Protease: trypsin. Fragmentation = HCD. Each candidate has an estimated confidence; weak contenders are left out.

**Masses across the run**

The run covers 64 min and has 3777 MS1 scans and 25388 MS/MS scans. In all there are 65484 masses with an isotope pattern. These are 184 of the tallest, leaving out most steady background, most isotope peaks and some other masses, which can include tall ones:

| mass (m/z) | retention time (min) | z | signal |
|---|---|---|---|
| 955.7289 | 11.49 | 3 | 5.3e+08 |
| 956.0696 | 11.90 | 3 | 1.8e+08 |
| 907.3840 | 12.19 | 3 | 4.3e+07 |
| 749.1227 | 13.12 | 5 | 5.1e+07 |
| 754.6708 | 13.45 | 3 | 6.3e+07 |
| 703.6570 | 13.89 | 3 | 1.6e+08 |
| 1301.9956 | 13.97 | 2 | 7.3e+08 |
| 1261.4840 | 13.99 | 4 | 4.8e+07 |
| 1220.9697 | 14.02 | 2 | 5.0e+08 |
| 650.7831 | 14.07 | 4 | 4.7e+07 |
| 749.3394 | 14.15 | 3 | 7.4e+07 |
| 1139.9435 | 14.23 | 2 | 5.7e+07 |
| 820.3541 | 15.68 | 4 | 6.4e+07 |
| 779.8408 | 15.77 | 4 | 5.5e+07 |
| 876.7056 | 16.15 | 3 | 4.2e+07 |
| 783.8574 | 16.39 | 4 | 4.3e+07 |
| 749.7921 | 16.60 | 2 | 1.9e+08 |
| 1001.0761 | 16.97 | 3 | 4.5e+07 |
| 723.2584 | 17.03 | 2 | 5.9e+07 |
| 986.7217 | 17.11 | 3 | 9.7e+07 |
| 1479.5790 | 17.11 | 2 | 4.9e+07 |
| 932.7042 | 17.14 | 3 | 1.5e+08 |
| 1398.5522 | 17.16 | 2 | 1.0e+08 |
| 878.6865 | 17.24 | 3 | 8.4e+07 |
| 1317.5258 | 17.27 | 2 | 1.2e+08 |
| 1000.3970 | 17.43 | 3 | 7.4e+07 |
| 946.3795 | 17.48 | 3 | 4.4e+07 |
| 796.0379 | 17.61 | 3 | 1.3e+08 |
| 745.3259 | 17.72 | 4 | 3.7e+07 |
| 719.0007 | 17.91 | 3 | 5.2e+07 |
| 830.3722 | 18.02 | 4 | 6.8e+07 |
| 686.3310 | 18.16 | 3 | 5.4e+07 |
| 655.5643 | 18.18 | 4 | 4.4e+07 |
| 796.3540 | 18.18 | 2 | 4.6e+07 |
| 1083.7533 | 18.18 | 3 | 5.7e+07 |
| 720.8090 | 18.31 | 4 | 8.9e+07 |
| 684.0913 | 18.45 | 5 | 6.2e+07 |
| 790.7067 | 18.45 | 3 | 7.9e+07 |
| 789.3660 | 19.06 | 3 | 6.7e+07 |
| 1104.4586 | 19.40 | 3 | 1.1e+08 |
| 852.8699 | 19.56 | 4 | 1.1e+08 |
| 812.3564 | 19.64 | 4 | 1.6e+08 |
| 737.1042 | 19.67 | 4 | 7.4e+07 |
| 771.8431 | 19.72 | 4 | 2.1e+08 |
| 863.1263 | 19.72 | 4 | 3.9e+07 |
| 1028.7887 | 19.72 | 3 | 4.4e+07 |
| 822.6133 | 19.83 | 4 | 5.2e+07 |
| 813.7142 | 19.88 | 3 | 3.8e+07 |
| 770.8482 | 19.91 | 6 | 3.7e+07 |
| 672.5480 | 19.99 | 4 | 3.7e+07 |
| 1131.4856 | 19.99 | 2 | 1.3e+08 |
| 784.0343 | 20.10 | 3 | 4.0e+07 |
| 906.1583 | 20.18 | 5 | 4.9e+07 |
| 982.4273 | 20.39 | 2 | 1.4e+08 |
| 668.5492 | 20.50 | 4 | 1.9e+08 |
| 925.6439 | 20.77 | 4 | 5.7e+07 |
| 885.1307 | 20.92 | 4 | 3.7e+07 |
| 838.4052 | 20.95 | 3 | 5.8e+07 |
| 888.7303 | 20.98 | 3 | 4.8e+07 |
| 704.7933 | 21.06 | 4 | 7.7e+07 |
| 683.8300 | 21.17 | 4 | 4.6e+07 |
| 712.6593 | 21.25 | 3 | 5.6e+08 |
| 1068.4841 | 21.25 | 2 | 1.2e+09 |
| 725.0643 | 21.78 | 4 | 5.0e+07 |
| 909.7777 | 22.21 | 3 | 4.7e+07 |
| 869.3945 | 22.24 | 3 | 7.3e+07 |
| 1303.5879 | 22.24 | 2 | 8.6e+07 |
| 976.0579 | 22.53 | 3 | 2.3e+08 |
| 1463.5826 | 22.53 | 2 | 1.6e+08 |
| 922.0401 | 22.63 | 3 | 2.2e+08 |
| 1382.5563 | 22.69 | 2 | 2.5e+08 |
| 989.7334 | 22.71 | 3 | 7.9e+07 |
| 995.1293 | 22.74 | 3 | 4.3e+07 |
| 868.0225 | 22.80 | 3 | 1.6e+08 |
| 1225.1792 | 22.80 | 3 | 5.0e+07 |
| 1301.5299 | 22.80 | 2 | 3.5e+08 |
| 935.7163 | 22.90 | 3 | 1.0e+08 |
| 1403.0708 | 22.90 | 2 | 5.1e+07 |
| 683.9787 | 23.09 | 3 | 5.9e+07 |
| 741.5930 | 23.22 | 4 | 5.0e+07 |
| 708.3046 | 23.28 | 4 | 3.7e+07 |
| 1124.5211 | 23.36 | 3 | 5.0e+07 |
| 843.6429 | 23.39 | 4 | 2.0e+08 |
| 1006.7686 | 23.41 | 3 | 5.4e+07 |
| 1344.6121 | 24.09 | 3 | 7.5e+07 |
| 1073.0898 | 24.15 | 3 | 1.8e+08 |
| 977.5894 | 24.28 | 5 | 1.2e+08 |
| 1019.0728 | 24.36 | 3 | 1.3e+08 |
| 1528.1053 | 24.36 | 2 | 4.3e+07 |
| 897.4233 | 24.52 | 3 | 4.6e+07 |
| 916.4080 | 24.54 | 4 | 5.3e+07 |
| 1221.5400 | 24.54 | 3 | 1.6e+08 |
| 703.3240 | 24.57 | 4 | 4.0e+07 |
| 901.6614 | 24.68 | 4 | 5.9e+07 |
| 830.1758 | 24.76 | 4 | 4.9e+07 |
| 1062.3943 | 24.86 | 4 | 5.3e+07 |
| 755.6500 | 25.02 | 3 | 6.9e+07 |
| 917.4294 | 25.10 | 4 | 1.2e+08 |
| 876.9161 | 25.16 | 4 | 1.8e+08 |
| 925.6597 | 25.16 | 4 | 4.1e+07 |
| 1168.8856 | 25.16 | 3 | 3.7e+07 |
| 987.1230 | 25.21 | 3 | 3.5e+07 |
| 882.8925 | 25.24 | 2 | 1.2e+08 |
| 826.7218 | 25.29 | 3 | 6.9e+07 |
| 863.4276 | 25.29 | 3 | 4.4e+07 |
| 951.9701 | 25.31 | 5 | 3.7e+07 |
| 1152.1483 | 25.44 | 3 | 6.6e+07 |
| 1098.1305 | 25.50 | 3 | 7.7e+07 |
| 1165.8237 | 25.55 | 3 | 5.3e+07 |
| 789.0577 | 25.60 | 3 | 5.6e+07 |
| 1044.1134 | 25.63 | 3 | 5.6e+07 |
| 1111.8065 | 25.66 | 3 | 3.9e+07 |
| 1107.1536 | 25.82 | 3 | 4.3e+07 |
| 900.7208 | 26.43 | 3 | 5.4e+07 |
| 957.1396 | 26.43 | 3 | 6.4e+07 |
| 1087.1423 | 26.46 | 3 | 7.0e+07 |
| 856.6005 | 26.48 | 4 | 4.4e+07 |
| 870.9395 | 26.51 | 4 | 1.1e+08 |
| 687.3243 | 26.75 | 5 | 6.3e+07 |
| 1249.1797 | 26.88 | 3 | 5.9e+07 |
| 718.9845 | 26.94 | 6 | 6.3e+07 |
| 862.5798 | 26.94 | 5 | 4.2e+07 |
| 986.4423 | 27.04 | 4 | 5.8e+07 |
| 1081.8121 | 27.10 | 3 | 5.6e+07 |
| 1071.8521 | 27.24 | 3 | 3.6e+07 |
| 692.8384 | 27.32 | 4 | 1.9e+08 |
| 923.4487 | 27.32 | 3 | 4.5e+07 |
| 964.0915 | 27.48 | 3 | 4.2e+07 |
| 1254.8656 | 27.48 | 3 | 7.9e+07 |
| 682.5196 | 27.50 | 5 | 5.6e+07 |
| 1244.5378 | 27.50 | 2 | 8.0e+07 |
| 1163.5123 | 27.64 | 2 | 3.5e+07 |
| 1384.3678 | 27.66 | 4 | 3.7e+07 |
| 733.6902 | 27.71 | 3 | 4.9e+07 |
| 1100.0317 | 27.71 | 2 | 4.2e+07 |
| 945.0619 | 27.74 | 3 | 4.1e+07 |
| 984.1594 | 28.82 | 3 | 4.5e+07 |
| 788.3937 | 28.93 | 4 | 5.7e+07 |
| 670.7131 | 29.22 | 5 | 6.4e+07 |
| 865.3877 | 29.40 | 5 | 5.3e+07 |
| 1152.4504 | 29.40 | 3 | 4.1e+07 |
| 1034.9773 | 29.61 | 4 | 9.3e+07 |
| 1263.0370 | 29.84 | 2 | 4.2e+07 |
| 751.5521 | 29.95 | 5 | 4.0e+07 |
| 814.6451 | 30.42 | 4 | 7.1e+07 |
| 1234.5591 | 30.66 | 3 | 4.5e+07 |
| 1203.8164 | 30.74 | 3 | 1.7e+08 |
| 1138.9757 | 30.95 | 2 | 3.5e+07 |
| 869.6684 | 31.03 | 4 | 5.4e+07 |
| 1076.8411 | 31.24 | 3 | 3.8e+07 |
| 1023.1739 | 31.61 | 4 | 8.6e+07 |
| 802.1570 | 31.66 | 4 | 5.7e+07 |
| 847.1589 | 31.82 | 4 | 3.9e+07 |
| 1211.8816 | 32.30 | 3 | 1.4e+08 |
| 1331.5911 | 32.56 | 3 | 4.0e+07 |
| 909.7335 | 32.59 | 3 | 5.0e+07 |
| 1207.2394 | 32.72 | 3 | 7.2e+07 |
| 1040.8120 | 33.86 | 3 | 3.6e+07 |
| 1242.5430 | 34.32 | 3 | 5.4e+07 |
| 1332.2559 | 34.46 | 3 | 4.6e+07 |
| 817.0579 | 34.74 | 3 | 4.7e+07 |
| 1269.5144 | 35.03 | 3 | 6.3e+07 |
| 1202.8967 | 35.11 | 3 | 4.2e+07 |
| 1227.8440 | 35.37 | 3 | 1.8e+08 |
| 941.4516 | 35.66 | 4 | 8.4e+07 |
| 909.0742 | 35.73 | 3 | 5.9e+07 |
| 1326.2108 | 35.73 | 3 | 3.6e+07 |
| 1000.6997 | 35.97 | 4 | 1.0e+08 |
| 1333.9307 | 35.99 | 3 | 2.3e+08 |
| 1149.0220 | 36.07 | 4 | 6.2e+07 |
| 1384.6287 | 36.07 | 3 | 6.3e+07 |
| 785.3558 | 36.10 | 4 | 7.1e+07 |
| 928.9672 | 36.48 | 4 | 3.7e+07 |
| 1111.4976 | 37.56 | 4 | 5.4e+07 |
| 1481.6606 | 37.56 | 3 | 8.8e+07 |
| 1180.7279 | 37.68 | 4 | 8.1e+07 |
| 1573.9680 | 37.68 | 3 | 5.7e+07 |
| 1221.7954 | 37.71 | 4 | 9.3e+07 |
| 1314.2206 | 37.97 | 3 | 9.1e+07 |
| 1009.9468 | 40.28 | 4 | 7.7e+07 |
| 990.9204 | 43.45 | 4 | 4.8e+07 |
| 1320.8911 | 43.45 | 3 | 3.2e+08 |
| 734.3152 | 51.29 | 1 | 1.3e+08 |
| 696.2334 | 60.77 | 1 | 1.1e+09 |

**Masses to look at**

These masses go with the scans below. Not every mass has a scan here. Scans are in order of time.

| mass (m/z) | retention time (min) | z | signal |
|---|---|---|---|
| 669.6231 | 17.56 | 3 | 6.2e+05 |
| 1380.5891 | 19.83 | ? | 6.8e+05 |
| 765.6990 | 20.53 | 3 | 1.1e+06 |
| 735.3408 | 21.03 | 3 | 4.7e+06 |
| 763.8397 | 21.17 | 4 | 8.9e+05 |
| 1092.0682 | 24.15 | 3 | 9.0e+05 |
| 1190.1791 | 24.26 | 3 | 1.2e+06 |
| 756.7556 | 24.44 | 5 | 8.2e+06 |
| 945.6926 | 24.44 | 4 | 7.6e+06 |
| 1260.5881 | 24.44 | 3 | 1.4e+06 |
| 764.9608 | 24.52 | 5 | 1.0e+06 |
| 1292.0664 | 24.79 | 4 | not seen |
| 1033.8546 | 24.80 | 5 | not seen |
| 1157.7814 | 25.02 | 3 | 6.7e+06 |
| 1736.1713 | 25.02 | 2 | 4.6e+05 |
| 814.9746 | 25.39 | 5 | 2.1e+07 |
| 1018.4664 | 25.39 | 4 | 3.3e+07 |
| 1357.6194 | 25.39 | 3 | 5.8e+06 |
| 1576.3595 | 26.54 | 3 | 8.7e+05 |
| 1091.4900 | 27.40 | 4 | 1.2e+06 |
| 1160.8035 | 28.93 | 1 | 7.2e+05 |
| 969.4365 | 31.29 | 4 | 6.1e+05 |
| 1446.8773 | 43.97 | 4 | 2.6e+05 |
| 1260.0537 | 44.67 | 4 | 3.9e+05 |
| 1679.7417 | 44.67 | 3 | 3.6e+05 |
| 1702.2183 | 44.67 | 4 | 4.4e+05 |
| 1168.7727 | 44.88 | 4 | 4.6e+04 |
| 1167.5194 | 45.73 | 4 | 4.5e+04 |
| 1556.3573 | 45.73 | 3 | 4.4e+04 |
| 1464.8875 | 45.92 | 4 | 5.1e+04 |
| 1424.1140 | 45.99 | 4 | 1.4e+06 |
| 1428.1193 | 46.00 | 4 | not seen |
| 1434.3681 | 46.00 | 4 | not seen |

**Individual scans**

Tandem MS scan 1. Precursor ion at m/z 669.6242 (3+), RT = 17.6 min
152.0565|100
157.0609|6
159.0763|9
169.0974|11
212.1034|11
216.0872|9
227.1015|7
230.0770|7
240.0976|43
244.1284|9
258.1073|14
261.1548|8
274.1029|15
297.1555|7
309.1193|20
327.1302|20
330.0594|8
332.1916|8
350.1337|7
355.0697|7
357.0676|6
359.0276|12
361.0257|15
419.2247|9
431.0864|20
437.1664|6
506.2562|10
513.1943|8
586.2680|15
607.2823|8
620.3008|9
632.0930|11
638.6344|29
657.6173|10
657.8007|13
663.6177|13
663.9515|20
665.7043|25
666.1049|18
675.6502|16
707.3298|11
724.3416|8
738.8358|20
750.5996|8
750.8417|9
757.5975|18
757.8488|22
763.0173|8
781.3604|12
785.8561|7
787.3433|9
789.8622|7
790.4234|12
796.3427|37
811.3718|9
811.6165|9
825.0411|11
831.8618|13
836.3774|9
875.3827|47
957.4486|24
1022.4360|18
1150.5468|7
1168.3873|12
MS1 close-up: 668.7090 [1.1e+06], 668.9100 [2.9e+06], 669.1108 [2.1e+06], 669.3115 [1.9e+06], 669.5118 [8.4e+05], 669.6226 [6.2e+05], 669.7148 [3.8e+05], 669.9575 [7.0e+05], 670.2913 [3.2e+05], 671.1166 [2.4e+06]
Call: EQSADYYKGEESNSSANK - confident, 99%
Assignments: 261.1548 [y2 +NK] | 332.1916 [y3 +A] | 419.2247 [y4 +S] | 506.2562 [y5 +S] | 620.3008 [y6 +N] | 707.3298 [y7 +S] | 836.3774 [y8 +E] | 1022.4360 [y10 +GE] | 1150.5468 [y11 +K] | 738.8358 [y13(2+) +YY] | 796.3427 [y14(2+) +D] | 831.8618 [y15(2+) +A] | 875.3827 [y16(2+) +S] | 258.1073 [b2 +EQ] | 244.1284 [y2-NH3] | 787.3433 [y14-H2O(2+)] | 240.0976 [b2-H2O] | 327.1302 [b3-H2O] | 513.1943 [b5-H2O] | 663.6177 [p-H2O(3+)] | 663.9515 [p-NH3(3+)] | 274.1029 [internal SAD] | 350.1337 [internal ADY] | 437.1664 [internal SADY]

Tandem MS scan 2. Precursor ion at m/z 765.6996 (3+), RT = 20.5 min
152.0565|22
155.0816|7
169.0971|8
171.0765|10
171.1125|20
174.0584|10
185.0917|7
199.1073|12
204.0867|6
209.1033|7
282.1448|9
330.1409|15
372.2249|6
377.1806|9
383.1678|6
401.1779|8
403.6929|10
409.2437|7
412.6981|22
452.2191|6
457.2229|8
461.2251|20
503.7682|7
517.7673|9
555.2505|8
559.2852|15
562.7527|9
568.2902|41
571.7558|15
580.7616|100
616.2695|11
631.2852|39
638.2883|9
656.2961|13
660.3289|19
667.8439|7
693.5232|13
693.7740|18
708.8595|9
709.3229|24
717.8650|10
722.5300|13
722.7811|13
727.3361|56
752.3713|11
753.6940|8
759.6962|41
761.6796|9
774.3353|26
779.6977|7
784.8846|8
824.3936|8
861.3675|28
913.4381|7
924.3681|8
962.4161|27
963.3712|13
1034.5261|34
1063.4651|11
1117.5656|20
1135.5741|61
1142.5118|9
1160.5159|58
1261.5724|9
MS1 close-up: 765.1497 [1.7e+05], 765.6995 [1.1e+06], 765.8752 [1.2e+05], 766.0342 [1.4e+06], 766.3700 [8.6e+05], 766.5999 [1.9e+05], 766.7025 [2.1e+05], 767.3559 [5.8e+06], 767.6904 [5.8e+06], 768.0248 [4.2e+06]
Call: ATGSTHTAPPITPTTSGTSQAHSS - confident, 99%
Assignments: 330.1409 [y3 +HSS] | 401.1779 [y4 +A] | 616.2695 [y6 +SQ] | 774.3353 [y8 +GT] | 861.3675 [y9 +S] | 962.4161 [y10 +T] | 1063.4651 [y11 +T] | 1160.5159 [y12 +P] | 580.7616 [y12(2+)] | 1261.5724 [y13 +T] | 631.2852 [y13(2+)] | 784.8846 [y16(2+) +PPI] | 555.2505 [b6] | 656.2961 [b7 +T] | 727.3361 [b8 +A] | 824.3936 [b9 +P] | 412.6981 [b9(2+)] | 461.2251 [b10(2+) +P] | 1034.5261 [b11 +I] | 517.7673 [b11(2+)] | 1135.5741 [b12 +T] | 568.2902 [b12(2+)] | 717.8650 [b15(2+) +PTT] | 383.1678 [y4-H2O] | 1142.5118 [y12-H2O] | 571.7558 [y12-H2O(2+)] | 155.0816 [b2-H2O] | 638.2883 [b7-H2O] | 709.3229 [b8-H2O] | 403.6929 [b9-H2O(2+)] | 452.2191 [b10-H2O(2+)] | 1117.5656 [b12-H2O] | 559.2852 [b12-H2O(2+)] | 708.8595 [b15-H2O(2+)] | 752.3713 [b16-H2O(2+)] | 759.6962 [p-H2O(3+)] | 169.0971 [internal AP] | 171.1125 [internal TP-CO] | 199.1073 [internal TP] | 209.1033 [internal AH] | 409.2437 [internal PPIT]

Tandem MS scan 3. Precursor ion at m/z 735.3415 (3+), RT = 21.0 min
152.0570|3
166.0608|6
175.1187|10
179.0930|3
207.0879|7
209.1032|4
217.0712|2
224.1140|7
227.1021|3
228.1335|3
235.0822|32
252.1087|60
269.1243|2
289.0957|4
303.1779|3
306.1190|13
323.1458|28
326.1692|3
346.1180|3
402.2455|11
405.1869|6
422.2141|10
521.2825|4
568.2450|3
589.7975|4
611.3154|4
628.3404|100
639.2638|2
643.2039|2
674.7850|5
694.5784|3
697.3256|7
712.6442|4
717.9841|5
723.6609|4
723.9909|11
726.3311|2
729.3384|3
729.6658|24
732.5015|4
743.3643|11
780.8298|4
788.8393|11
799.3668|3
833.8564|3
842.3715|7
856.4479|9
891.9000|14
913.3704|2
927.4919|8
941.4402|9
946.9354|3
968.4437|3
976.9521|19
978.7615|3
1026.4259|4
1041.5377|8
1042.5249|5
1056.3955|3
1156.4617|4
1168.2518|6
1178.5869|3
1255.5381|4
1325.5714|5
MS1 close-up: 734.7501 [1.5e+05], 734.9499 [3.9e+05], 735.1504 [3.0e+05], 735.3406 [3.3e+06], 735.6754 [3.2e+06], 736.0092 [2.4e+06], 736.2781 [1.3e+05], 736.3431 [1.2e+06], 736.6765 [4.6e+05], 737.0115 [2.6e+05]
Call: NHAVVC[Carbamidomethyl]QGC[Carbamidomethyl]HNAIDPEVQR - confident, 99%
Assignments: 175.1187 [y1 +R] | 303.1779 [y2 +Q] | 402.2455 [y3 +V] | 628.3404 [y5 +PE] | 743.3643 [y6 +D] | 856.4479 [y7 +I] | 927.4919 [y8 +A] | 1041.5377 [y9 +N] | 1178.5869 [y10 +H] | 589.7975 [y10(2+)] | 842.3715 [y14(2+)] | 891.9000 [y15(2+) +V] | 941.4402 [y16(2+) +V] | 976.9521 [y17(2+) +A] | 697.3256 [y18(3+) +H] | 252.1087 [b2 +NH] | 323.1458 [b3 +A] | 422.2141 [b4 +V] | 521.2825 [b5 +V] | 405.1869 [b7(2+) +C[Carbamidomethyl]Q] | 1026.4259 [b9 +GC[Carbamidomethyl]] | 639.2638 [b11(2+) +HN] | 674.7850 [b12(2+) +A] | 788.8393 [b14(2+) +ID] | 611.3154 [y5-NH3] | 726.3311 [y6-NH3] | 833.8564 [y14-NH3(2+)] | 968.4437 [y17-NH3(2+)] | 235.0822 [b2-NH3] | 306.1190 [b3-NH3] | 224.1140 [a2] | 729.3384 [p-H2O(3+)] | 729.6658 [p-NH3(3+)] | 209.1032 [internal HA] | 227.1021 [internal PE] | 228.1335 [internal VQ] | 289.0957 [internal C[Carbamidomethyl]Q] | 326.1692 [internal IDP] | 346.1180 [internal C[Carbamidomethyl]QG]

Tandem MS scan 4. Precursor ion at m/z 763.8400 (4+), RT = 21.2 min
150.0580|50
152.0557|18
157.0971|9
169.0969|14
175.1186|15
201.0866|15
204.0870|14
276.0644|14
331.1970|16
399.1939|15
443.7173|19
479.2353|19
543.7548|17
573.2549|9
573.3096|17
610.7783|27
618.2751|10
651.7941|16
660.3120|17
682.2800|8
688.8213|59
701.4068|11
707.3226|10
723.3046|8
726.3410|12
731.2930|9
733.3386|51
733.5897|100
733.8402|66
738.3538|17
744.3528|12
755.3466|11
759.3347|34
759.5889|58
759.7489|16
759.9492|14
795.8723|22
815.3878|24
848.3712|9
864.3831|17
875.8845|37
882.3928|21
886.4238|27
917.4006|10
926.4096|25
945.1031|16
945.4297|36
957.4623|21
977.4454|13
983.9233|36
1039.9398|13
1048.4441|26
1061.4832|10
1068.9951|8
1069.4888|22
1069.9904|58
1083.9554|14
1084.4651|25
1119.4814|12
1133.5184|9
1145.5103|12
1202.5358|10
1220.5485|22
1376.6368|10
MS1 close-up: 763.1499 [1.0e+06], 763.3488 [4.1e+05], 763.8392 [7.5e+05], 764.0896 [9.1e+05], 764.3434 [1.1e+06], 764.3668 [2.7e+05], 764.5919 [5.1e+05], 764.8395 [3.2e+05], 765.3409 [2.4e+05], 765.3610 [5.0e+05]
Call: KEEQAASAAAEDTC[Carbamidomethyl]DVGVSSDDDKGAQAAR - confident, 99%
Assignments: 175.1186 [y1 +R] | 573.3096 [y6] | 701.4068 [y7 +K] | 1133.5184 [y11] | 1220.5485 [y12 +S] | 610.7783 [y12(2+)] | 660.3120 [y13(2+) +V] | 1376.6368 [y14 +G] | 688.8213 [y14(2+)] | 738.3538 [y15(2+) +V] | 795.8723 [y16(2+) +D] | 875.8845 [y17(2+) +C[Carbamidomethyl]] | 926.4096 [y18(2+) +T] | 983.9233 [y19(2+) +D] | 1048.4441 [y20(2+) +E] | 1083.9554 [y21(2+) +A] | 1119.4814 [y22(2+) +A] | 744.3528 [b7] | 815.3878 [b8 +A] | 886.4238 [b9 +A] | 443.7173 [b9(2+)] | 957.4623 [b10 +A] | 479.2353 [b10(2+)] | 543.7548 [b11(2+) +E] | 651.7941 [b13(2+) +DT] | 1202.5358 [y12-H2O] | 917.4006 [y18-H2O(2+)] | 1039.9398 [y20-NH3(2+)] | 726.3410 [b7-H2O] | 399.1939 [b8-H2O(2+)] | 759.3347 [p-H2O(4+)] | 759.5889 [p-NH3(4+)] | 157.0971 [internal VG] | 201.0866 [internal AE] | 276.0644 [internal C[Carbamidomethyl]D] | 1084.4651 [y21(2+) M+1]

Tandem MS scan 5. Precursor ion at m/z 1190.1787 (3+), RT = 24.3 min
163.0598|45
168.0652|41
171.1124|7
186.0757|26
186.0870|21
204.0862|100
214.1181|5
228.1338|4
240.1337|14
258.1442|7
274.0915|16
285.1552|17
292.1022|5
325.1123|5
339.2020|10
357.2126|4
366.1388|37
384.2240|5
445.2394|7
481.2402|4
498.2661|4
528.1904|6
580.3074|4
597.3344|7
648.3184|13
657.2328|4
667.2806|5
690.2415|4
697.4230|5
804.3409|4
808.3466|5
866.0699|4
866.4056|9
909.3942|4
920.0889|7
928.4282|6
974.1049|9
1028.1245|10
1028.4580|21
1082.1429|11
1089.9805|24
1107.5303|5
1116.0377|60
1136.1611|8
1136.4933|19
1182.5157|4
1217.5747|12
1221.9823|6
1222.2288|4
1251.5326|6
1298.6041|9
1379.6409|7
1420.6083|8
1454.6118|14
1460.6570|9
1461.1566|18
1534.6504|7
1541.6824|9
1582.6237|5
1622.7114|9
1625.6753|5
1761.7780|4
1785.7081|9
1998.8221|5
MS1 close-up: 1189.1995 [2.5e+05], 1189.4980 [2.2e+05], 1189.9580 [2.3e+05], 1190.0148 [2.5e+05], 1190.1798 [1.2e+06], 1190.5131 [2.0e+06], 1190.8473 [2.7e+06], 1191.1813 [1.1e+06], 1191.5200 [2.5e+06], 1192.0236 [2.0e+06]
Call: VASVININPNTTHSTGSC[Carbamidomethyl]R carrying about 1541 Da of N-glycan of unsettled composition - fairly confident, 90%
Assignments: 667.2806 [y6] | 804.3409 [y7 +H] | 171.1124 [b2 +VA] | 258.1442 [b3 +S] | 357.2126 [b4 +V] | 697.4230 [b7 +INI] | 1541.6824 [y14-NH3] | 240.1337 [b3-H2O] | 339.2020 [b4-H2O] | 168.0652 [oxonium HexNAc-2H2O] | 186.0757 [oxonium HexNAc-H2O] | 204.0862 [oxonium HexNAc] | 366.1388 [oxonium HexHexNAc] | 528.1904 [oxonium Hex2HexNAc] | 866.0699 [Y3(3+)] | 920.0889 [Y4(3+)] | 974.1049 [Y5(3+)] | 1116.0377 [Y1(2+)] | 1217.5747 [Y2(2+)] | 1298.6041 [Y3(2+)] | 1379.6409 [Y4(2+)] | 1460.6570 [Y5(2+)] | 228.1338 [internal IN] | 866.4056 [Y3(3+) M+1] | 1461.1566 [Y5(2+) M+1]

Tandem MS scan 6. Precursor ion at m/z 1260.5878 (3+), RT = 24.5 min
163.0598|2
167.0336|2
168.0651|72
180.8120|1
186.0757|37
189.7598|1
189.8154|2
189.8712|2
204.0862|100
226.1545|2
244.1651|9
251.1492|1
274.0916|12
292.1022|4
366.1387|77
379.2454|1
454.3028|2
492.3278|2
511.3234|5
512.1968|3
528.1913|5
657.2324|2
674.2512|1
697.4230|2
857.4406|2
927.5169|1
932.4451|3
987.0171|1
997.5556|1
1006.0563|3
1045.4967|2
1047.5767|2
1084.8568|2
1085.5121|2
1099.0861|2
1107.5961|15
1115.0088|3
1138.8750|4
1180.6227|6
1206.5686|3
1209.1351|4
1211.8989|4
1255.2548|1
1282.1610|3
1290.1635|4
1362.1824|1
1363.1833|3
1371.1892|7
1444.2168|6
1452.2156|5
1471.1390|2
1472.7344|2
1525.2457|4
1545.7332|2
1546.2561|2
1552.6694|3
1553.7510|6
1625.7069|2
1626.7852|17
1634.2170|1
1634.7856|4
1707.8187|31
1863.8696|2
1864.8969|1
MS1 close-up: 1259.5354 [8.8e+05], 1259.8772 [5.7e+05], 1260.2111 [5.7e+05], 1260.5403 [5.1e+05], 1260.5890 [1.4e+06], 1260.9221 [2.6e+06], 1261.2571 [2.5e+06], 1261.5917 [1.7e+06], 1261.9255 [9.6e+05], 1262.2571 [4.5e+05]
Call: KLHINHNNLTESVGPLPK carrying about 1769 Da of N-glycan of unsettled composition - fairly confident, 90%
Assignments: 244.1651 [y2 +PK] | 454.3028 [y4 +PL] | 511.3234 [y5 +G] | 697.4230 [y7 +SV] | 927.5169 [y9 +TE] | 379.2454 [b3 +KLH] | 492.3278 [b4 +I] | 226.1545 [y2-H2O] | 168.0651 [oxonium HexNAc-2H2O] | 186.0757 [oxonium HexNAc-H2O] | 204.0862 [oxonium HexNAc] | 366.1387 [oxonium HexHexNAc] | 512.1968 [oxonium HexHexNAcFuc] | 528.1913 [oxonium Hex2HexNAc] | 1006.0563 [Y0(2+)] | 1107.5961 [Y1(2+)] | 1180.6227 [Y1+Fuc(2+)] | 1209.1351 [Y2(2+)] | 1282.1610 [Y2+Fuc(2+)] | 1290.1635 [Y3(2+)] | 1371.1892 [Y4(2+)] | 1452.2156 [Y5(2+)] | 251.1492 [internal LH]

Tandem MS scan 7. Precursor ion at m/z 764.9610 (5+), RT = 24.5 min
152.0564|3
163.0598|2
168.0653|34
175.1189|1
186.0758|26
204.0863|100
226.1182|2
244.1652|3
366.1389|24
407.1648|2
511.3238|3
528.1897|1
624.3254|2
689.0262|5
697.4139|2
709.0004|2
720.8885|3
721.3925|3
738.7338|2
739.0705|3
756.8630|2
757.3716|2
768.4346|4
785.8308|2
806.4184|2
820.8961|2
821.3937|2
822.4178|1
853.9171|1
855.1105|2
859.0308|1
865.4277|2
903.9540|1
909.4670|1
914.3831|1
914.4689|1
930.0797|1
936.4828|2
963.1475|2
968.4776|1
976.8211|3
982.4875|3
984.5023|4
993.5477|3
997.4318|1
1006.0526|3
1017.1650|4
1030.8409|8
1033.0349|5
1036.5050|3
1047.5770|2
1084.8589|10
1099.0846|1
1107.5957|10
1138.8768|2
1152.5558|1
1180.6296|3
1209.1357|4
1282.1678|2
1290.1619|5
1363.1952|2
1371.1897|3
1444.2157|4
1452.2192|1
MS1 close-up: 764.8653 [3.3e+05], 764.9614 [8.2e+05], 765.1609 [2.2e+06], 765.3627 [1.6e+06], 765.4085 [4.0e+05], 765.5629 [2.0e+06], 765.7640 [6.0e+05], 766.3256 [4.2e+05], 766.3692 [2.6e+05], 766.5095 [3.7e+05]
Call: unassigned

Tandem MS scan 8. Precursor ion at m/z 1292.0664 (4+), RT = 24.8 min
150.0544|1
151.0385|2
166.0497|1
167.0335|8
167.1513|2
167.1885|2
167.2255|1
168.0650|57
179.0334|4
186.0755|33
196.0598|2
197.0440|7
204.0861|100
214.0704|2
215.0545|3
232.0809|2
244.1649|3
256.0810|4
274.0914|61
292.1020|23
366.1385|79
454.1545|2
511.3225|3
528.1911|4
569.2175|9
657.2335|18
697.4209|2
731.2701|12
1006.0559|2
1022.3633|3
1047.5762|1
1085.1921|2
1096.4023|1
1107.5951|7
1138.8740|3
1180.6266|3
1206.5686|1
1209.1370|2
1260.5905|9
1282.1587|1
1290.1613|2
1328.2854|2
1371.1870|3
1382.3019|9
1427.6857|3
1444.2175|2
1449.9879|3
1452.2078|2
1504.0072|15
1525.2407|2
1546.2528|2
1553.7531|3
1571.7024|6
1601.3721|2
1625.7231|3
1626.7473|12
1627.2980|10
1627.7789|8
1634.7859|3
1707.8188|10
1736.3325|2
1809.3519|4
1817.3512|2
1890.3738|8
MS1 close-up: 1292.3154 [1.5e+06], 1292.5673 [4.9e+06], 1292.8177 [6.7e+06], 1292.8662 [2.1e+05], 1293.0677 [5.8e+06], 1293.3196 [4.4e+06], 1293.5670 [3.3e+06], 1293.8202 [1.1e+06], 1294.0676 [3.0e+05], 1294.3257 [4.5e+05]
Call: unknown

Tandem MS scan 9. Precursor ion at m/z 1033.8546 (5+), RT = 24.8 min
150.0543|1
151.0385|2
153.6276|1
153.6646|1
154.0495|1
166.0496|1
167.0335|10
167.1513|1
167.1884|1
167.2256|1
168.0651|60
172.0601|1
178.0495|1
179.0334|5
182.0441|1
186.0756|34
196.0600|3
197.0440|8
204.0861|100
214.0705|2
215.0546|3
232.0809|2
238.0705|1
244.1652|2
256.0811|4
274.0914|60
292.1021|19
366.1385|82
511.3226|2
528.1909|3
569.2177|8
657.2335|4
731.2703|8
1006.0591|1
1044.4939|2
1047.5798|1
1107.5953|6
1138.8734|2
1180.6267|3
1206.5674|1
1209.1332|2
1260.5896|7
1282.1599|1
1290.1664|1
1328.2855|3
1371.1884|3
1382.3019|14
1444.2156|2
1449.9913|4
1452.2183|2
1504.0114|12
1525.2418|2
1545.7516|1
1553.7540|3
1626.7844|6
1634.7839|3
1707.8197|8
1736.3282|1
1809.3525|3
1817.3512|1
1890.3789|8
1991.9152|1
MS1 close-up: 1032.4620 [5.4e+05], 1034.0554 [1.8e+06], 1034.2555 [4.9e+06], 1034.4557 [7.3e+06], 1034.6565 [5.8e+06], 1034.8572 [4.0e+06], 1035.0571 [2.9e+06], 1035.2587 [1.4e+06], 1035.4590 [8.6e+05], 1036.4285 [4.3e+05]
Call: not identified

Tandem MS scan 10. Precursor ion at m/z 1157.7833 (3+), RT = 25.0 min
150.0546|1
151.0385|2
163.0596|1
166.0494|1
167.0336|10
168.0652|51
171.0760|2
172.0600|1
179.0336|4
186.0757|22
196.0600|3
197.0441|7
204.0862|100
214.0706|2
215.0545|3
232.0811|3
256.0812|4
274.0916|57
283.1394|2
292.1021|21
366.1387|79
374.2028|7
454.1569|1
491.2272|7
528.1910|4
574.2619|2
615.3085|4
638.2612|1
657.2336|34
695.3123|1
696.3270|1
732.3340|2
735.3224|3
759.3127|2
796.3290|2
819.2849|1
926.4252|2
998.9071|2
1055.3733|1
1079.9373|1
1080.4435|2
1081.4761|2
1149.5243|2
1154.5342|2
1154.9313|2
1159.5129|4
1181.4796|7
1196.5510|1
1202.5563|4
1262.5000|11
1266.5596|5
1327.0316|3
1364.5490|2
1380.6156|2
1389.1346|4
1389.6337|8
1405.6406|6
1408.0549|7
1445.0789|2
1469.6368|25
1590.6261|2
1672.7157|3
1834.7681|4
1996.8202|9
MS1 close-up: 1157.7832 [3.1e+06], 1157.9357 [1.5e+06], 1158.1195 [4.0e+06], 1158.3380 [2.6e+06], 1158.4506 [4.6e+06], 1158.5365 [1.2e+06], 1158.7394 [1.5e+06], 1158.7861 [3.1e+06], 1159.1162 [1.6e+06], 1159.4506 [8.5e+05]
Call: LGN[Glycan:HexNAc4Hex5NeuAc2]WSAM[Oxidation]PSC[Carbamidomethyl]K - fairly confident, 90%
Assignments: 491.2272 [y4] | 638.2612 [y5 +M[Oxidation]] | 796.3290 [y7 +SA] | 574.2619 [y5-CH4SO] | 732.3340 [y7-CH4SO] | 759.3127 [b7-NH3] | 168.0652 [oxonium HexNAc-2H2O] | 186.0757 [oxonium HexNAc-H2O] | 204.0862 [oxonium HexNAc] | 274.0916 [oxonium NeuAc-H2O] | 292.1021 [oxonium NeuAc] | 366.1387 [oxonium HexHexNAc] | 528.1910 [oxonium Hex2HexNAc] | 657.2336 [oxonium HexHexNAcNeuAc] | 735.3224 [Y1(2+)] | 998.9071 [Y4(2+)] | 1079.9373 [Y5(2+)] | 1266.5596 [Y0] | 1469.6368 [Y1] | 1672.7157 [Y2] | 1834.7681 [Y3] | 1996.8202 [Y4] | 1080.4435 [Y5(2+) M+1]

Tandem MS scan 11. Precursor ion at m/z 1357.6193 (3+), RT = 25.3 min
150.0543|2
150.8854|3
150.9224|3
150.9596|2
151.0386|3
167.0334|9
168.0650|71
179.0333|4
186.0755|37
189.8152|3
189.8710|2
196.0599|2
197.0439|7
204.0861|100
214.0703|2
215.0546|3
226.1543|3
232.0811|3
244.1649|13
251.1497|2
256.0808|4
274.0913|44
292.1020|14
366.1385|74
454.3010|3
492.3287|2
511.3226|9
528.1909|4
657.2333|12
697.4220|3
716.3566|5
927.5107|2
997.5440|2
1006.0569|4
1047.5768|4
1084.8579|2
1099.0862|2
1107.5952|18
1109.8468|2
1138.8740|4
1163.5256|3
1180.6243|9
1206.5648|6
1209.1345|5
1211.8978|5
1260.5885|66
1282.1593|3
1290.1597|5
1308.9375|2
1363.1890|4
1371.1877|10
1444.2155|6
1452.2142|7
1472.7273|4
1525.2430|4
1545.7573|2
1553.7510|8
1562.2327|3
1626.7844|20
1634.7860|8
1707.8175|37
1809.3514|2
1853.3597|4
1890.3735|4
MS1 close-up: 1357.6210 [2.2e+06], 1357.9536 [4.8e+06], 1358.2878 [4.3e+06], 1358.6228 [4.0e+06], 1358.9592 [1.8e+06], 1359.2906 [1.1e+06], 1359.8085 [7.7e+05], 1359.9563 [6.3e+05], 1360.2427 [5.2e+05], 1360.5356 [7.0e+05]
Call: KLHINHNN[Glycan:HexNAc4Hex5Fuc1NeuAc1]LTESVGPLPK - fairly confident, 90%
Assignments: 244.1649 [y2 +PK] | 454.3010 [y4 +PL] | 511.3226 [y5 +G] | 697.4220 [y7 +SV] | 927.5107 [y9 +TE] | 492.3287 [b4] | 226.1543 [y2-H2O] | 168.0650 [oxonium HexNAc-2H2O] | 186.0755 [oxonium HexNAc-H2O] | 204.0861 [oxonium HexNAc] | 274.0913 [oxonium NeuAc-H2O] | 292.1020 [oxonium NeuAc] | 366.1385 [oxonium HexHexNAc] | 528.1909 [oxonium Hex2HexNAc] | 657.2333 [oxonium HexHexNAcNeuAc] | 1006.0569 [Y0(2+)] | 1107.5952 [Y1(2+)] | 1180.6243 [Y1+Fuc(2+)] | 1209.1345 [Y2(2+)] | 1282.1593 [Y2+Fuc(2+)] | 1290.1597 [Y3(2+)] | 1371.1877 [Y4(2+)] | 1452.2142 [Y5(2+)] | 251.1497 [internal LH]

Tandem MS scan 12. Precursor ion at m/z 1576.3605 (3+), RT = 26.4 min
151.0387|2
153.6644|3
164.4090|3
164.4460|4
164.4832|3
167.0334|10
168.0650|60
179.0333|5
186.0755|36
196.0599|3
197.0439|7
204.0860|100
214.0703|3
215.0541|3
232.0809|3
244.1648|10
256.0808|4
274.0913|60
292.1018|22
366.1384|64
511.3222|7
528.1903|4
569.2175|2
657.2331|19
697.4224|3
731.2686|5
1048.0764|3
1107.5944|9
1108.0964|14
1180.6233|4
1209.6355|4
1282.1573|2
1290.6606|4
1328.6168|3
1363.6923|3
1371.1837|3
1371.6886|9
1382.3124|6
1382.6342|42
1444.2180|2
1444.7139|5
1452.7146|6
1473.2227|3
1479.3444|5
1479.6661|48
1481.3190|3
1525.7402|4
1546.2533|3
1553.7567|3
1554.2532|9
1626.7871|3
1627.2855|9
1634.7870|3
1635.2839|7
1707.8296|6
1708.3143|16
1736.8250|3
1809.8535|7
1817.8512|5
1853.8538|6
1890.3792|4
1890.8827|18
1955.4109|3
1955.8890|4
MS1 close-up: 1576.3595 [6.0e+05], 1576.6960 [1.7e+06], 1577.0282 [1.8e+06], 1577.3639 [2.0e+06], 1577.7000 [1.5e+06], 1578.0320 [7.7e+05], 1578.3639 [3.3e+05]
Call: unidentified

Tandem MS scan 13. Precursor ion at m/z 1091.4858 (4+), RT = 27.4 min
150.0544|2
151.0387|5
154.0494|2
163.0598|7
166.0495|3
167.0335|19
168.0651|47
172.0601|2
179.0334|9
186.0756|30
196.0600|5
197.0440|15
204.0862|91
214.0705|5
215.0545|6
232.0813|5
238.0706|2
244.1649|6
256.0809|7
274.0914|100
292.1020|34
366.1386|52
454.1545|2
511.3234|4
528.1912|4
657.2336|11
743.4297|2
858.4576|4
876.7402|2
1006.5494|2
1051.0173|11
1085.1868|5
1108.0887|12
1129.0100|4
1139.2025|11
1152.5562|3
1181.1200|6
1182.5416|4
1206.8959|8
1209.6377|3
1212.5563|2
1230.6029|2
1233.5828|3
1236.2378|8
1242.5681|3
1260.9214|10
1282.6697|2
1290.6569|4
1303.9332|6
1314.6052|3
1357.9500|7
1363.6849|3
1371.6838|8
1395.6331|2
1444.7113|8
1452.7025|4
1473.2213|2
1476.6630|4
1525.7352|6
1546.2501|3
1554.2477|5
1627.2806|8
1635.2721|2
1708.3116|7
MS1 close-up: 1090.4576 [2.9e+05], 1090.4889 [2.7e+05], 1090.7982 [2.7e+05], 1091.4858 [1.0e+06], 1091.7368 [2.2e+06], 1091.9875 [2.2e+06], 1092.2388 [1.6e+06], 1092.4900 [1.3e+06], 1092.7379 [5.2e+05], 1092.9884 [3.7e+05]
Call: unknown

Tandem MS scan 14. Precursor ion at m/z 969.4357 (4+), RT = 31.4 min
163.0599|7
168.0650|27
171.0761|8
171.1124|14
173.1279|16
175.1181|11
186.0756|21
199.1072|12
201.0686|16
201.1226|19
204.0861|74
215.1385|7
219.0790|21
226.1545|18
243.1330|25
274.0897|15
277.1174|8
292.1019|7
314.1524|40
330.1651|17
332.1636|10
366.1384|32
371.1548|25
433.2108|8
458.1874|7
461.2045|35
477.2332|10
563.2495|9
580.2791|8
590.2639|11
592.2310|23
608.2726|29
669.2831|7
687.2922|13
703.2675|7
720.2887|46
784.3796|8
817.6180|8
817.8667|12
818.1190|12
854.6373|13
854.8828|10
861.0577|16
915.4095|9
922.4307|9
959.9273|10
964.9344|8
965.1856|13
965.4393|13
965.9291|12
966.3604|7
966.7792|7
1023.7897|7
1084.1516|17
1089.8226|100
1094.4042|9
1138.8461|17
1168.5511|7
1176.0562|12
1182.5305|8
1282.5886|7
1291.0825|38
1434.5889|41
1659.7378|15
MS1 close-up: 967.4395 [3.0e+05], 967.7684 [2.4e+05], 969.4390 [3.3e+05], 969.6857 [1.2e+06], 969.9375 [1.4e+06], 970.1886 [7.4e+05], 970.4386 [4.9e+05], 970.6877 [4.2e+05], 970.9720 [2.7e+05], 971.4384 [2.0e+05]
Call: MSLEFPTGDSTQPNGGLSHTGTPKPSGVQMDQPC[Carbamidomethyl]C[Carbamidomethyl]R - fairly confident, 90%
Assignments: 175.1181 [y1 +R] | 592.2310 [y4 +PC[Carbamidomethyl]C[Carbamidomethyl]] | 720.2887 [y5 +Q] | 966.3604 [y7 +MD] | 1094.4042 [y8 +Q] | 1434.5889 [y12] | 1659.7378 [y14 +PK] | 959.9273 [y17(2+) +TGT] | 1291.0825 [y24(2+)] | 861.0577 [y24(3+)] | 1023.7897 [y29(3+)] | 1089.8226 [y31(3+) +PT] | 1138.8461 [y32(3+) +F] | 219.0790 [b2 +MS] | 332.1636 [b3 +L] | 461.2045 [b4 +E] | 608.2726 [b5 +F] | 703.2675 [y5-NH3] | 201.0686 [b2-H2O] | 314.1524 [b3-H2O] | 590.2639 [b5-H2O] | 433.2108 [a4] | 580.2791 [a5] | 964.9344 [p-H2O(4+)] | 965.1856 [p-NH3(4+)] | 171.1124 [internal GL] | 173.1279 [internal SL-CO] | 199.1072 [internal PT] | 201.1226 [internal SL] | 215.1385 [internal LE-CO] | 226.1545 [internal PK] | 243.1330 [internal LE] | 277.1174 [internal EF] | 330.1651 [internal SLE] | 371.1548 [internal PTGD] | 458.1874 [internal PTGDS] | 477.2332 [internal SLEF] | 965.4393 [p-NH3(4+) M+1]

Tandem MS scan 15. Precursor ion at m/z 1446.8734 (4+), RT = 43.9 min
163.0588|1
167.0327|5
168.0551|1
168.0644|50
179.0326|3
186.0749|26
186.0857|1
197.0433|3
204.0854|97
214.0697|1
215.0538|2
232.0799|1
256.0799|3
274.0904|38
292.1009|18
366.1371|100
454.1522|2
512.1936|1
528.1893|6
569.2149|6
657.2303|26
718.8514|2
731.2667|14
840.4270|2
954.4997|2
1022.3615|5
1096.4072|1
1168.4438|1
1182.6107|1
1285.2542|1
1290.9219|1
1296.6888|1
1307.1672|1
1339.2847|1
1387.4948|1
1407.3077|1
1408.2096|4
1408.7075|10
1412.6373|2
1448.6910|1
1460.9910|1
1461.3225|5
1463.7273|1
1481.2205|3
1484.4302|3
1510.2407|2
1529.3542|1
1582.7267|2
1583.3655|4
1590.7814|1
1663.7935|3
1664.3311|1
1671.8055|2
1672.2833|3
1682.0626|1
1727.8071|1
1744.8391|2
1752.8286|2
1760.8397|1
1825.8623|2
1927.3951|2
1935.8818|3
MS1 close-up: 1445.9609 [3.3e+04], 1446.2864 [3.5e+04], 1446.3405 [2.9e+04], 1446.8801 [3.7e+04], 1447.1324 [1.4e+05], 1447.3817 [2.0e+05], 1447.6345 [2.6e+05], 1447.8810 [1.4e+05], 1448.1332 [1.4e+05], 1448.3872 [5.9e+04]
Call: none found

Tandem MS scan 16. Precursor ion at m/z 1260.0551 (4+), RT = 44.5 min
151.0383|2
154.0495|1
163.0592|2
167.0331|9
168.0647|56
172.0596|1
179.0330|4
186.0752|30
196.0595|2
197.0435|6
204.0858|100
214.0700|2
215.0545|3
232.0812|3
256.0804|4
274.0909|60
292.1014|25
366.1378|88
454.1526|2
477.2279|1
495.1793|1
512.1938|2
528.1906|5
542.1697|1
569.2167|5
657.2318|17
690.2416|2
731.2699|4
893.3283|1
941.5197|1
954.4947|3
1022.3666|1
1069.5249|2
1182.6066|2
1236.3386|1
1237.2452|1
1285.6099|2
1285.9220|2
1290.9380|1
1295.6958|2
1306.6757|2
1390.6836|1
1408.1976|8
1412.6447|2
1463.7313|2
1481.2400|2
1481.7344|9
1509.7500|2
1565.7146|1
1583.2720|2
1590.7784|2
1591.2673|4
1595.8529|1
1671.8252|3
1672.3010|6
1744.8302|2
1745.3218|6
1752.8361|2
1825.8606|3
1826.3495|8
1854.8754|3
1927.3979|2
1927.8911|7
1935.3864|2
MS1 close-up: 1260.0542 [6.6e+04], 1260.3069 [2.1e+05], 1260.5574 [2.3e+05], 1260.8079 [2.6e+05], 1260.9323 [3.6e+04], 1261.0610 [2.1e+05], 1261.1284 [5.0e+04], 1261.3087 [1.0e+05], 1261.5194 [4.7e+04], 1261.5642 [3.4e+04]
Call: AFEN[Glycan:HexNAc5Hex6Fuc1NeuAc1]VTDLQWLILDHNLLENSK - fairly confident, 90%
Assignments: 477.2279 [y4] | 954.4947 [y8] | 1069.5249 [y9 +D] | 1182.6066 [y10 +L] | 1295.6958 [y11 +I] | 168.0647 [oxonium HexNAc-2H2O] | 186.0752 [oxonium HexNAc-H2O] | 204.0858 [oxonium HexNAc] | 274.0909 [oxonium NeuAc-H2O] | 292.1014 [oxonium NeuAc] | 366.1378 [oxonium HexHexNAc] | 512.1938 [oxonium HexHexNAcFuc] | 528.1906 [oxonium Hex2HexNAc] | 657.2318 [oxonium HexHexNAcNeuAc] | 1306.6757 [Y0(2+)] | 1408.1976 [Y1(2+)] | 1481.2400 [Y1+Fuc(2+)] | 1509.7500 [Y2(2+)] | 1590.7784 [Y3(2+)] | 1752.8361 [Y5(2+)] | 1591.2673 [Y3(2+) M+1]

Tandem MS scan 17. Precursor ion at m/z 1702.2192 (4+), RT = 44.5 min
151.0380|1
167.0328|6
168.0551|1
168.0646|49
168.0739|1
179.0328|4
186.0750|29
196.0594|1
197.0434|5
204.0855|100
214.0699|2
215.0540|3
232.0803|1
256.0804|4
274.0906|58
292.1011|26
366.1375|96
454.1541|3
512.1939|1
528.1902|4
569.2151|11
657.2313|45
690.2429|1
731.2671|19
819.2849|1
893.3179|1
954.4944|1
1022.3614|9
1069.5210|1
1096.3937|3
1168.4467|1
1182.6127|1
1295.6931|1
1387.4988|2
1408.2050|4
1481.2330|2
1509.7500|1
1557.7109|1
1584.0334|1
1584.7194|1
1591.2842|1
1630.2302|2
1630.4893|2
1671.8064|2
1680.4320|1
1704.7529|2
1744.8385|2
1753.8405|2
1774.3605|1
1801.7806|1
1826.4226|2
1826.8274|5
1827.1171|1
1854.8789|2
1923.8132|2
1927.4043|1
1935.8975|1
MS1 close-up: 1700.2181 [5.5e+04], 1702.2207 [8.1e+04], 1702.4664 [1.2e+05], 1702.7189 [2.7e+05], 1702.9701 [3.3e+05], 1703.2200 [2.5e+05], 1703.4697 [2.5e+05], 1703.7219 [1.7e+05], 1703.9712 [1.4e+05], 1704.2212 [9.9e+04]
Call: not identified

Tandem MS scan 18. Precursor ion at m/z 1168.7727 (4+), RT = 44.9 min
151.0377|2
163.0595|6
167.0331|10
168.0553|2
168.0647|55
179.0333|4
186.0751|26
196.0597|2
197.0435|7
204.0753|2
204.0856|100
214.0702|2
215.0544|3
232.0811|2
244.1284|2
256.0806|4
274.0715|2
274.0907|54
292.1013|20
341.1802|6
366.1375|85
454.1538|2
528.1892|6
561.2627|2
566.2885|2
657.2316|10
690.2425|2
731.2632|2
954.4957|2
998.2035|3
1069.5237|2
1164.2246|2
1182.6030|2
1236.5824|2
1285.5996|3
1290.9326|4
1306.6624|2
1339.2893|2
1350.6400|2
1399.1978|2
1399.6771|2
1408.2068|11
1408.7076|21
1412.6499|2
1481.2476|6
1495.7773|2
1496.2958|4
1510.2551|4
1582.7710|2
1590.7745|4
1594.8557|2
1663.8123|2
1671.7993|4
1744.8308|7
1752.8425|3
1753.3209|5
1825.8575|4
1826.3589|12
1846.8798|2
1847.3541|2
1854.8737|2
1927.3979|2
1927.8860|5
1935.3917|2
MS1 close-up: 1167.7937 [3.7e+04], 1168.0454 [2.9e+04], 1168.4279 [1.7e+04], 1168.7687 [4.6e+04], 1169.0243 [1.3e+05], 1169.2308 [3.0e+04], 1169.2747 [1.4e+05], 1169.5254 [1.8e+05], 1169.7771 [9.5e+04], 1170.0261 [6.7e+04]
Call: AFEN[Glycan:HexNAc4Hex5Fuc1NeuAc1]VTDLQWLILDHNLLENSK - fairly confident, 90%
Assignments: 954.4957 [y8] | 1069.5237 [y9 +D] | 1182.6030 [y10 +L] | 1594.8557 [y13 +WLI] | 561.2627 [b5] | 168.0647 [oxonium HexNAc-2H2O] | 186.0751 [oxonium HexNAc-H2O] | 204.0856 [oxonium HexNAc] | 274.0907 [oxonium NeuAc-H2O] | 292.1013 [oxonium NeuAc] | 366.1375 [oxonium HexHexNAc] | 528.1892 [oxonium Hex2HexNAc] | 657.2316 [oxonium HexHexNAcNeuAc] | 1306.6624 [Y0(2+)] | 1408.2068 [Y1(2+)] | 1481.2476 [Y1+Fuc(2+)] | 1582.7710 [Y2+Fuc(2+)] | 1590.7745 [Y3(2+)] | 1671.7993 [Y4(2+)] | 1752.8425 [Y5(2+)] | 1408.7076 [Y1(2+) M+1]

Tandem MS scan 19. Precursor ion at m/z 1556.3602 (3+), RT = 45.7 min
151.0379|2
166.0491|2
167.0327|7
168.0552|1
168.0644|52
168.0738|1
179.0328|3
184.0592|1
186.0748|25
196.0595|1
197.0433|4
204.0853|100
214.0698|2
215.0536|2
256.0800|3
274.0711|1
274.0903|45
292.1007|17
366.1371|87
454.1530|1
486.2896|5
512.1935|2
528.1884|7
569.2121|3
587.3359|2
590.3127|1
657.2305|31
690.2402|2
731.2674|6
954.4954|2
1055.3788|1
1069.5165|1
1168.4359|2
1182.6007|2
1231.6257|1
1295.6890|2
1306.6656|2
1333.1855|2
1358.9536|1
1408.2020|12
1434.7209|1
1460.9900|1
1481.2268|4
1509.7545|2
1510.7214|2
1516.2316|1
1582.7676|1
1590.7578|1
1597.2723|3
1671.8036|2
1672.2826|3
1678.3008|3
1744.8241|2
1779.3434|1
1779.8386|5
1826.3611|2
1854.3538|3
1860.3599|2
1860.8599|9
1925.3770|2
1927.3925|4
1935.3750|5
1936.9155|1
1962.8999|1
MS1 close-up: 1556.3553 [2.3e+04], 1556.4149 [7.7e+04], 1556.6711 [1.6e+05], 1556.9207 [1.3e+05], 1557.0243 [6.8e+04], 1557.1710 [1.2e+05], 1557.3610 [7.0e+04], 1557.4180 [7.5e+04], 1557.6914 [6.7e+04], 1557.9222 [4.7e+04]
Call: AFENVTDLQWLILDHNLLENSK carrying about 2054 Da of N-glycan of unsettled composition, taking the precursor as the M+1 isotope peak - fairly confident, 90%
Assignments: 590.3127 [y5] | 954.4954 [y8 +HNL] | 1069.5165 [y9 +D] | 1182.6007 [y10 +L] | 1295.6890 [y11 +I] | 168.0644 [oxonium HexNAc-2H2O] | 186.0748 [oxonium HexNAc-H2O] | 204.0853 [oxonium HexNAc] | 366.1371 [oxonium HexHexNAc] | 512.1935 [oxonium HexHexNAcFuc] | 528.1884 [oxonium Hex2HexNAc] | 1306.6656 [Y0(2+)] | 1408.2020 [Y1(2+)] | 1481.2268 [Y1+Fuc(2+)] | 1509.7545 [Y2(2+)] | 1582.7676 [Y2+Fuc(2+)] | 1590.7578 [Y3(2+)] | 1671.8036 [Y4(2+)]

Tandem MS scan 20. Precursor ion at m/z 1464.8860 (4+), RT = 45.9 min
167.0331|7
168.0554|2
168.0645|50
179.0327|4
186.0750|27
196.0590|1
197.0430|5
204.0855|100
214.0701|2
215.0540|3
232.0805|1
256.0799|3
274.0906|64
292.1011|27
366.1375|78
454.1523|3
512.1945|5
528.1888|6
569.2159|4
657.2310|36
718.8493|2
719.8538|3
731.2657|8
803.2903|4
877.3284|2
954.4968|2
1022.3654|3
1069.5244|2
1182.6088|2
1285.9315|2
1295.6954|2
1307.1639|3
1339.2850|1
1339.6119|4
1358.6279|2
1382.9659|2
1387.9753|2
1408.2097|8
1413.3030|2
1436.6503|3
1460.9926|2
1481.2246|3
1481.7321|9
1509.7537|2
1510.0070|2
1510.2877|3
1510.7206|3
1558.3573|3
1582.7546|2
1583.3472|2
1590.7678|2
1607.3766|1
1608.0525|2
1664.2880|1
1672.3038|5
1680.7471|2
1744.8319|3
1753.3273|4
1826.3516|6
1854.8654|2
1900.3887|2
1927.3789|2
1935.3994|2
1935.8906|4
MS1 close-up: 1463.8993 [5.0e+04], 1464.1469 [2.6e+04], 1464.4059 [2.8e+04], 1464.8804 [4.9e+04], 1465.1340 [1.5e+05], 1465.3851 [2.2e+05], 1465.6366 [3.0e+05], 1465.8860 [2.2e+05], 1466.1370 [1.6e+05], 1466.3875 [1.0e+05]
Call: no confident match

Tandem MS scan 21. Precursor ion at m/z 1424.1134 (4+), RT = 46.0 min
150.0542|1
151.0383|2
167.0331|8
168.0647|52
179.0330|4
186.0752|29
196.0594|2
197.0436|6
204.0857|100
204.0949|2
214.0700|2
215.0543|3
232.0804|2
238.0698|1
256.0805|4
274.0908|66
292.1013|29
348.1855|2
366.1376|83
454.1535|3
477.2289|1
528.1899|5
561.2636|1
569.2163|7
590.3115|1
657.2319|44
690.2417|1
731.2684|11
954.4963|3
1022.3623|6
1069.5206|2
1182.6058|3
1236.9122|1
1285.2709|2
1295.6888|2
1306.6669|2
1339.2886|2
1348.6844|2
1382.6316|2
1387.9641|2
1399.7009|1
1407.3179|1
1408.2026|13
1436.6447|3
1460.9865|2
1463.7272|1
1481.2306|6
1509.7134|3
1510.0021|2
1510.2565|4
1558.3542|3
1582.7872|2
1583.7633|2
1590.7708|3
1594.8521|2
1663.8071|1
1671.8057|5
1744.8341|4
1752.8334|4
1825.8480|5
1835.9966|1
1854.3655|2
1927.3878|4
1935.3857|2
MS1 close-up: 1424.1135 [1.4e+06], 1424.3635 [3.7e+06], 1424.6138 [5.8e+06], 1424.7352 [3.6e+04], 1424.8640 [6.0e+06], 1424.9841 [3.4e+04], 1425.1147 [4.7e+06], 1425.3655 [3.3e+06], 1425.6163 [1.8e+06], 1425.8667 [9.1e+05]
Call: AFEN[Glycan:HexNAc6Hex7Fuc1NeuAc2]VTDLQWLILDHNLLENSK - fairly confident, 90%
Assignments: 348.1855 [y3 +NSK] | 477.2289 [y4 +E] | 590.3115 [y5 +L] | 954.4963 [y8 +HNL] | 1069.5206 [y9 +D] | 1182.6058 [y10 +L] | 1295.6888 [y11 +I] | 1594.8521 [y13 +WL] | 1835.9966 [y15 +LQ] | 561.2636 [b5] | 168.0647 [oxonium HexNAc-2H2O] | 186.0752 [oxonium HexNAc-H2O] | 204.0857 [oxonium HexNAc] | 274.0908 [oxonium NeuAc-H2O] | 292.1013 [oxonium NeuAc] | 366.1376 [oxonium HexHexNAc] | 528.1899 [oxonium Hex2HexNAc] | 657.2319 [oxonium HexHexNAcNeuAc] | 1306.6669 [Y0(2+)] | 1408.2026 [Y1(2+)] | 1481.2306 [Y1+Fuc(2+)] | 1590.7708 [Y3(2+)] | 1671.8057 [Y4(2+)] | 1752.8334 [Y5(2+)]

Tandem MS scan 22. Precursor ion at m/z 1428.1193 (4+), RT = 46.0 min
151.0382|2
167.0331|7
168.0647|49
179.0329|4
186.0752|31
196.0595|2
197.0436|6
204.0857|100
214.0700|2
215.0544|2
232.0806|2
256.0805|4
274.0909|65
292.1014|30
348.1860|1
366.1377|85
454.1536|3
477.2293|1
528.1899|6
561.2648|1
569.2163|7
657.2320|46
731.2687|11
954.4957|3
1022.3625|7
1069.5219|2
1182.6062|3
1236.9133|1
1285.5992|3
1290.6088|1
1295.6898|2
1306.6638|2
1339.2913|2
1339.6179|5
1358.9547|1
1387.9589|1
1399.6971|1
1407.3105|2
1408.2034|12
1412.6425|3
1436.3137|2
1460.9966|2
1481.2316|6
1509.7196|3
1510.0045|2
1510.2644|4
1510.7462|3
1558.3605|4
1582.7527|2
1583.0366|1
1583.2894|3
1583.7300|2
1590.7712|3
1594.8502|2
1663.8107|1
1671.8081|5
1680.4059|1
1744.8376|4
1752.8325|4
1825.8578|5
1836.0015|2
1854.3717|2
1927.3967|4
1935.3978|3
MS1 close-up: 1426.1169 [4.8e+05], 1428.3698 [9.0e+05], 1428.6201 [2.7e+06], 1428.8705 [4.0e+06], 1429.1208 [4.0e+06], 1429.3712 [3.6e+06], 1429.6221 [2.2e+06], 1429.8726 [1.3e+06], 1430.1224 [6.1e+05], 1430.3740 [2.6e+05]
Call: AFENVTDLQWLILDHNLLENSK carrying about 3097 Da of N-glycan of unsettled composition - fairly confident, 90%
Assignments: 348.1860 [y3 +NSK] | 477.2293 [y4 +E] | 954.4957 [y8] | 1069.5219 [y9 +D] | 1182.6062 [y10 +L] | 1295.6898 [y11 +I] | 1594.8502 [y13 +WL] | 1836.0015 [y15 +LQ] | 561.2648 [b5] | 168.0647 [oxonium HexNAc-2H2O] | 186.0752 [oxonium HexNAc-H2O] | 204.0857 [oxonium HexNAc] | 274.0909 [oxonium NeuAc-H2O] | 292.1014 [oxonium NeuAc] | 366.1377 [oxonium HexHexNAc] | 528.1899 [oxonium Hex2HexNAc] | 657.2320 [oxonium HexHexNAcNeuAc] | 1306.6638 [Y0(2+)] | 1408.2034 [Y1(2+)] | 1590.7712 [Y3(2+)] | 1671.8081 [Y4(2+)] | 1752.8325 [Y5(2+)]

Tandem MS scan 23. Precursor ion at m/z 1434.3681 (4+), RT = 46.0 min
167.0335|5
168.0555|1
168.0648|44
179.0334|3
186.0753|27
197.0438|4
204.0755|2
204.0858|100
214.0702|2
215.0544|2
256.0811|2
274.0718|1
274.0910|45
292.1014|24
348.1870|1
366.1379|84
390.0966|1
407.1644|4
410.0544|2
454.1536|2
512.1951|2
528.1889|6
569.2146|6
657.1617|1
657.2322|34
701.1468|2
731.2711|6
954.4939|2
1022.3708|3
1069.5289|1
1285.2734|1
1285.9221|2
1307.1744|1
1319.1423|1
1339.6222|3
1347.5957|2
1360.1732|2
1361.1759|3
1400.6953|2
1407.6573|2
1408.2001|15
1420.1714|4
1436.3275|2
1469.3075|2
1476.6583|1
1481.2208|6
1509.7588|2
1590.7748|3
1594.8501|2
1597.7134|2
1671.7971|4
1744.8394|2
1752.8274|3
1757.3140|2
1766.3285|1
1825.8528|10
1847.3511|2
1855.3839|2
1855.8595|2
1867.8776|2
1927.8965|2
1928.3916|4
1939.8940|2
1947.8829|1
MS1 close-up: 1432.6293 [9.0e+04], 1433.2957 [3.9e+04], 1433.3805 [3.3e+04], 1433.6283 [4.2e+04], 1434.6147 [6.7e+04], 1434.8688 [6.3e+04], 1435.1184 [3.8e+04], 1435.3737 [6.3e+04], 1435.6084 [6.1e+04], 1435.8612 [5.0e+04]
Call: none found

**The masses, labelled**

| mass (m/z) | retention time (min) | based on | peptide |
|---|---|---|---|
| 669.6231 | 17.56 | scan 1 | EQSADYYKGEESNSSANK |
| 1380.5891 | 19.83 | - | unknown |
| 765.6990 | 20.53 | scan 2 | ATGSTHTAPPITPTTSGTSQAHSS |
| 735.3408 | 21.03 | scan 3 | NHAVVC[Carbamidomethyl]QGC[Carbamidomethyl]HNAIDPEVQR |
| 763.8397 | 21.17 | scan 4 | KEEQAASAAAEDTC[Carbamidomethyl]DVGVSSDDDKGAQAAR |
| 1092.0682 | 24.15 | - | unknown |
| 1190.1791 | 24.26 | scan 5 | VASVININPNTTHSTGSC[Carbamidomethyl]R, glycosylated (about 1541 Da of glycan, composition uncertain) |
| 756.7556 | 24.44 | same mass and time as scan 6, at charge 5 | KLHINHNNLTESVGPLPK carrying about 1769 Da of N-glycan of unsettled composition |
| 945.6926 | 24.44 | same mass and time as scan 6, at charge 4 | KLHINHNNLTESVGPLPK, glycosylated (about 1769 Da of glycan, composition uncertain) |
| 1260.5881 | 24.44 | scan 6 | KLHINHNNLTESVGPLPK with an N-glycan of about 1769 Da, composition not settled |
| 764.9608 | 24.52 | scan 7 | unknown |
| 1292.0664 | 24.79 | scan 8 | unknown |
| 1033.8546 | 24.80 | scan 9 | unknown |
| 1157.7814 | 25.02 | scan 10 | LGN[Glycan:HexNAc4Hex5NeuAc2]WSAM[Oxidation]PSC[Carbamidomethyl]K |
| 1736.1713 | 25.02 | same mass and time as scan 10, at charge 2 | LGN[Glycan:HexNAc4Hex5NeuAc2]WSAM[Oxidation]PSC[Carbamidomethyl]K |
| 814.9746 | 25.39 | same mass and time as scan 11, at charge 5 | KLHINHNN[Glycan:HexNAc4Hex5Fuc1NeuAc1]LTESVGPLPK |
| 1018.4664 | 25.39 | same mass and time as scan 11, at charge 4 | KLHINHNN[Glycan:HexNAc4Hex5Fuc1NeuAc1]LTESVGPLPK |
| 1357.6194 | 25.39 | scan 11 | KLHINHNN[Glycan:HexNAc4Hex5Fuc1NeuAc1]LTESVGPLPK |
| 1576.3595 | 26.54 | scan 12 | unknown |
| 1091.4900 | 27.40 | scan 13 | unknown |
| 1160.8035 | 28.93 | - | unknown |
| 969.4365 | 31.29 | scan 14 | MSLEFPTGDSTQPNGGLSHTGTPKPSGVQMDQPC[Carbamidomethyl]C[Carbamidomethyl]R |
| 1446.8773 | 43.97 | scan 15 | unknown |
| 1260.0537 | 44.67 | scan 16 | AFEN[Glycan:HexNAc5Hex6Fuc1NeuAc1]VTDLQWLILDHNLLENSK |
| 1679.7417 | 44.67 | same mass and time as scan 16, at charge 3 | AFEN[Glycan:HexNAc5Hex6Fuc1NeuAc1]VTDLQWLILDHNLLENSK |
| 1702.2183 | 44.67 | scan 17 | unknown |
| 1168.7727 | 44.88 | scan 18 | AFEN[Glycan:HexNAc4Hex5Fuc1NeuAc1]VTDLQWLILDHNLLENSK |
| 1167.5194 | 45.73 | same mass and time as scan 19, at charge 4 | AFENVTDLQWLILDHNLLENSK with an N-glycan of about 2054 Da, composition not settled, taking the precursor as the M+1 isotope peak |
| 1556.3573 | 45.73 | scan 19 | AFENVTDLQWLILDHNLLENSK carrying about 2054 Da of N-glycan of unsettled composition, taking the precursor as the M+1 isotope peak |
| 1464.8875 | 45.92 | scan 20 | unknown |
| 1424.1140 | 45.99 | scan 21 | AFEN[Glycan:HexNAc6Hex7Fuc1NeuAc2]VTDLQWLILDHNLLENSK |
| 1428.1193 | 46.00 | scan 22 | AFENVTDLQWLILDHNLLENSK plus an N-glycan near 3097 Da; its composition is open |
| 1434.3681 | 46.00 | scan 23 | unknown |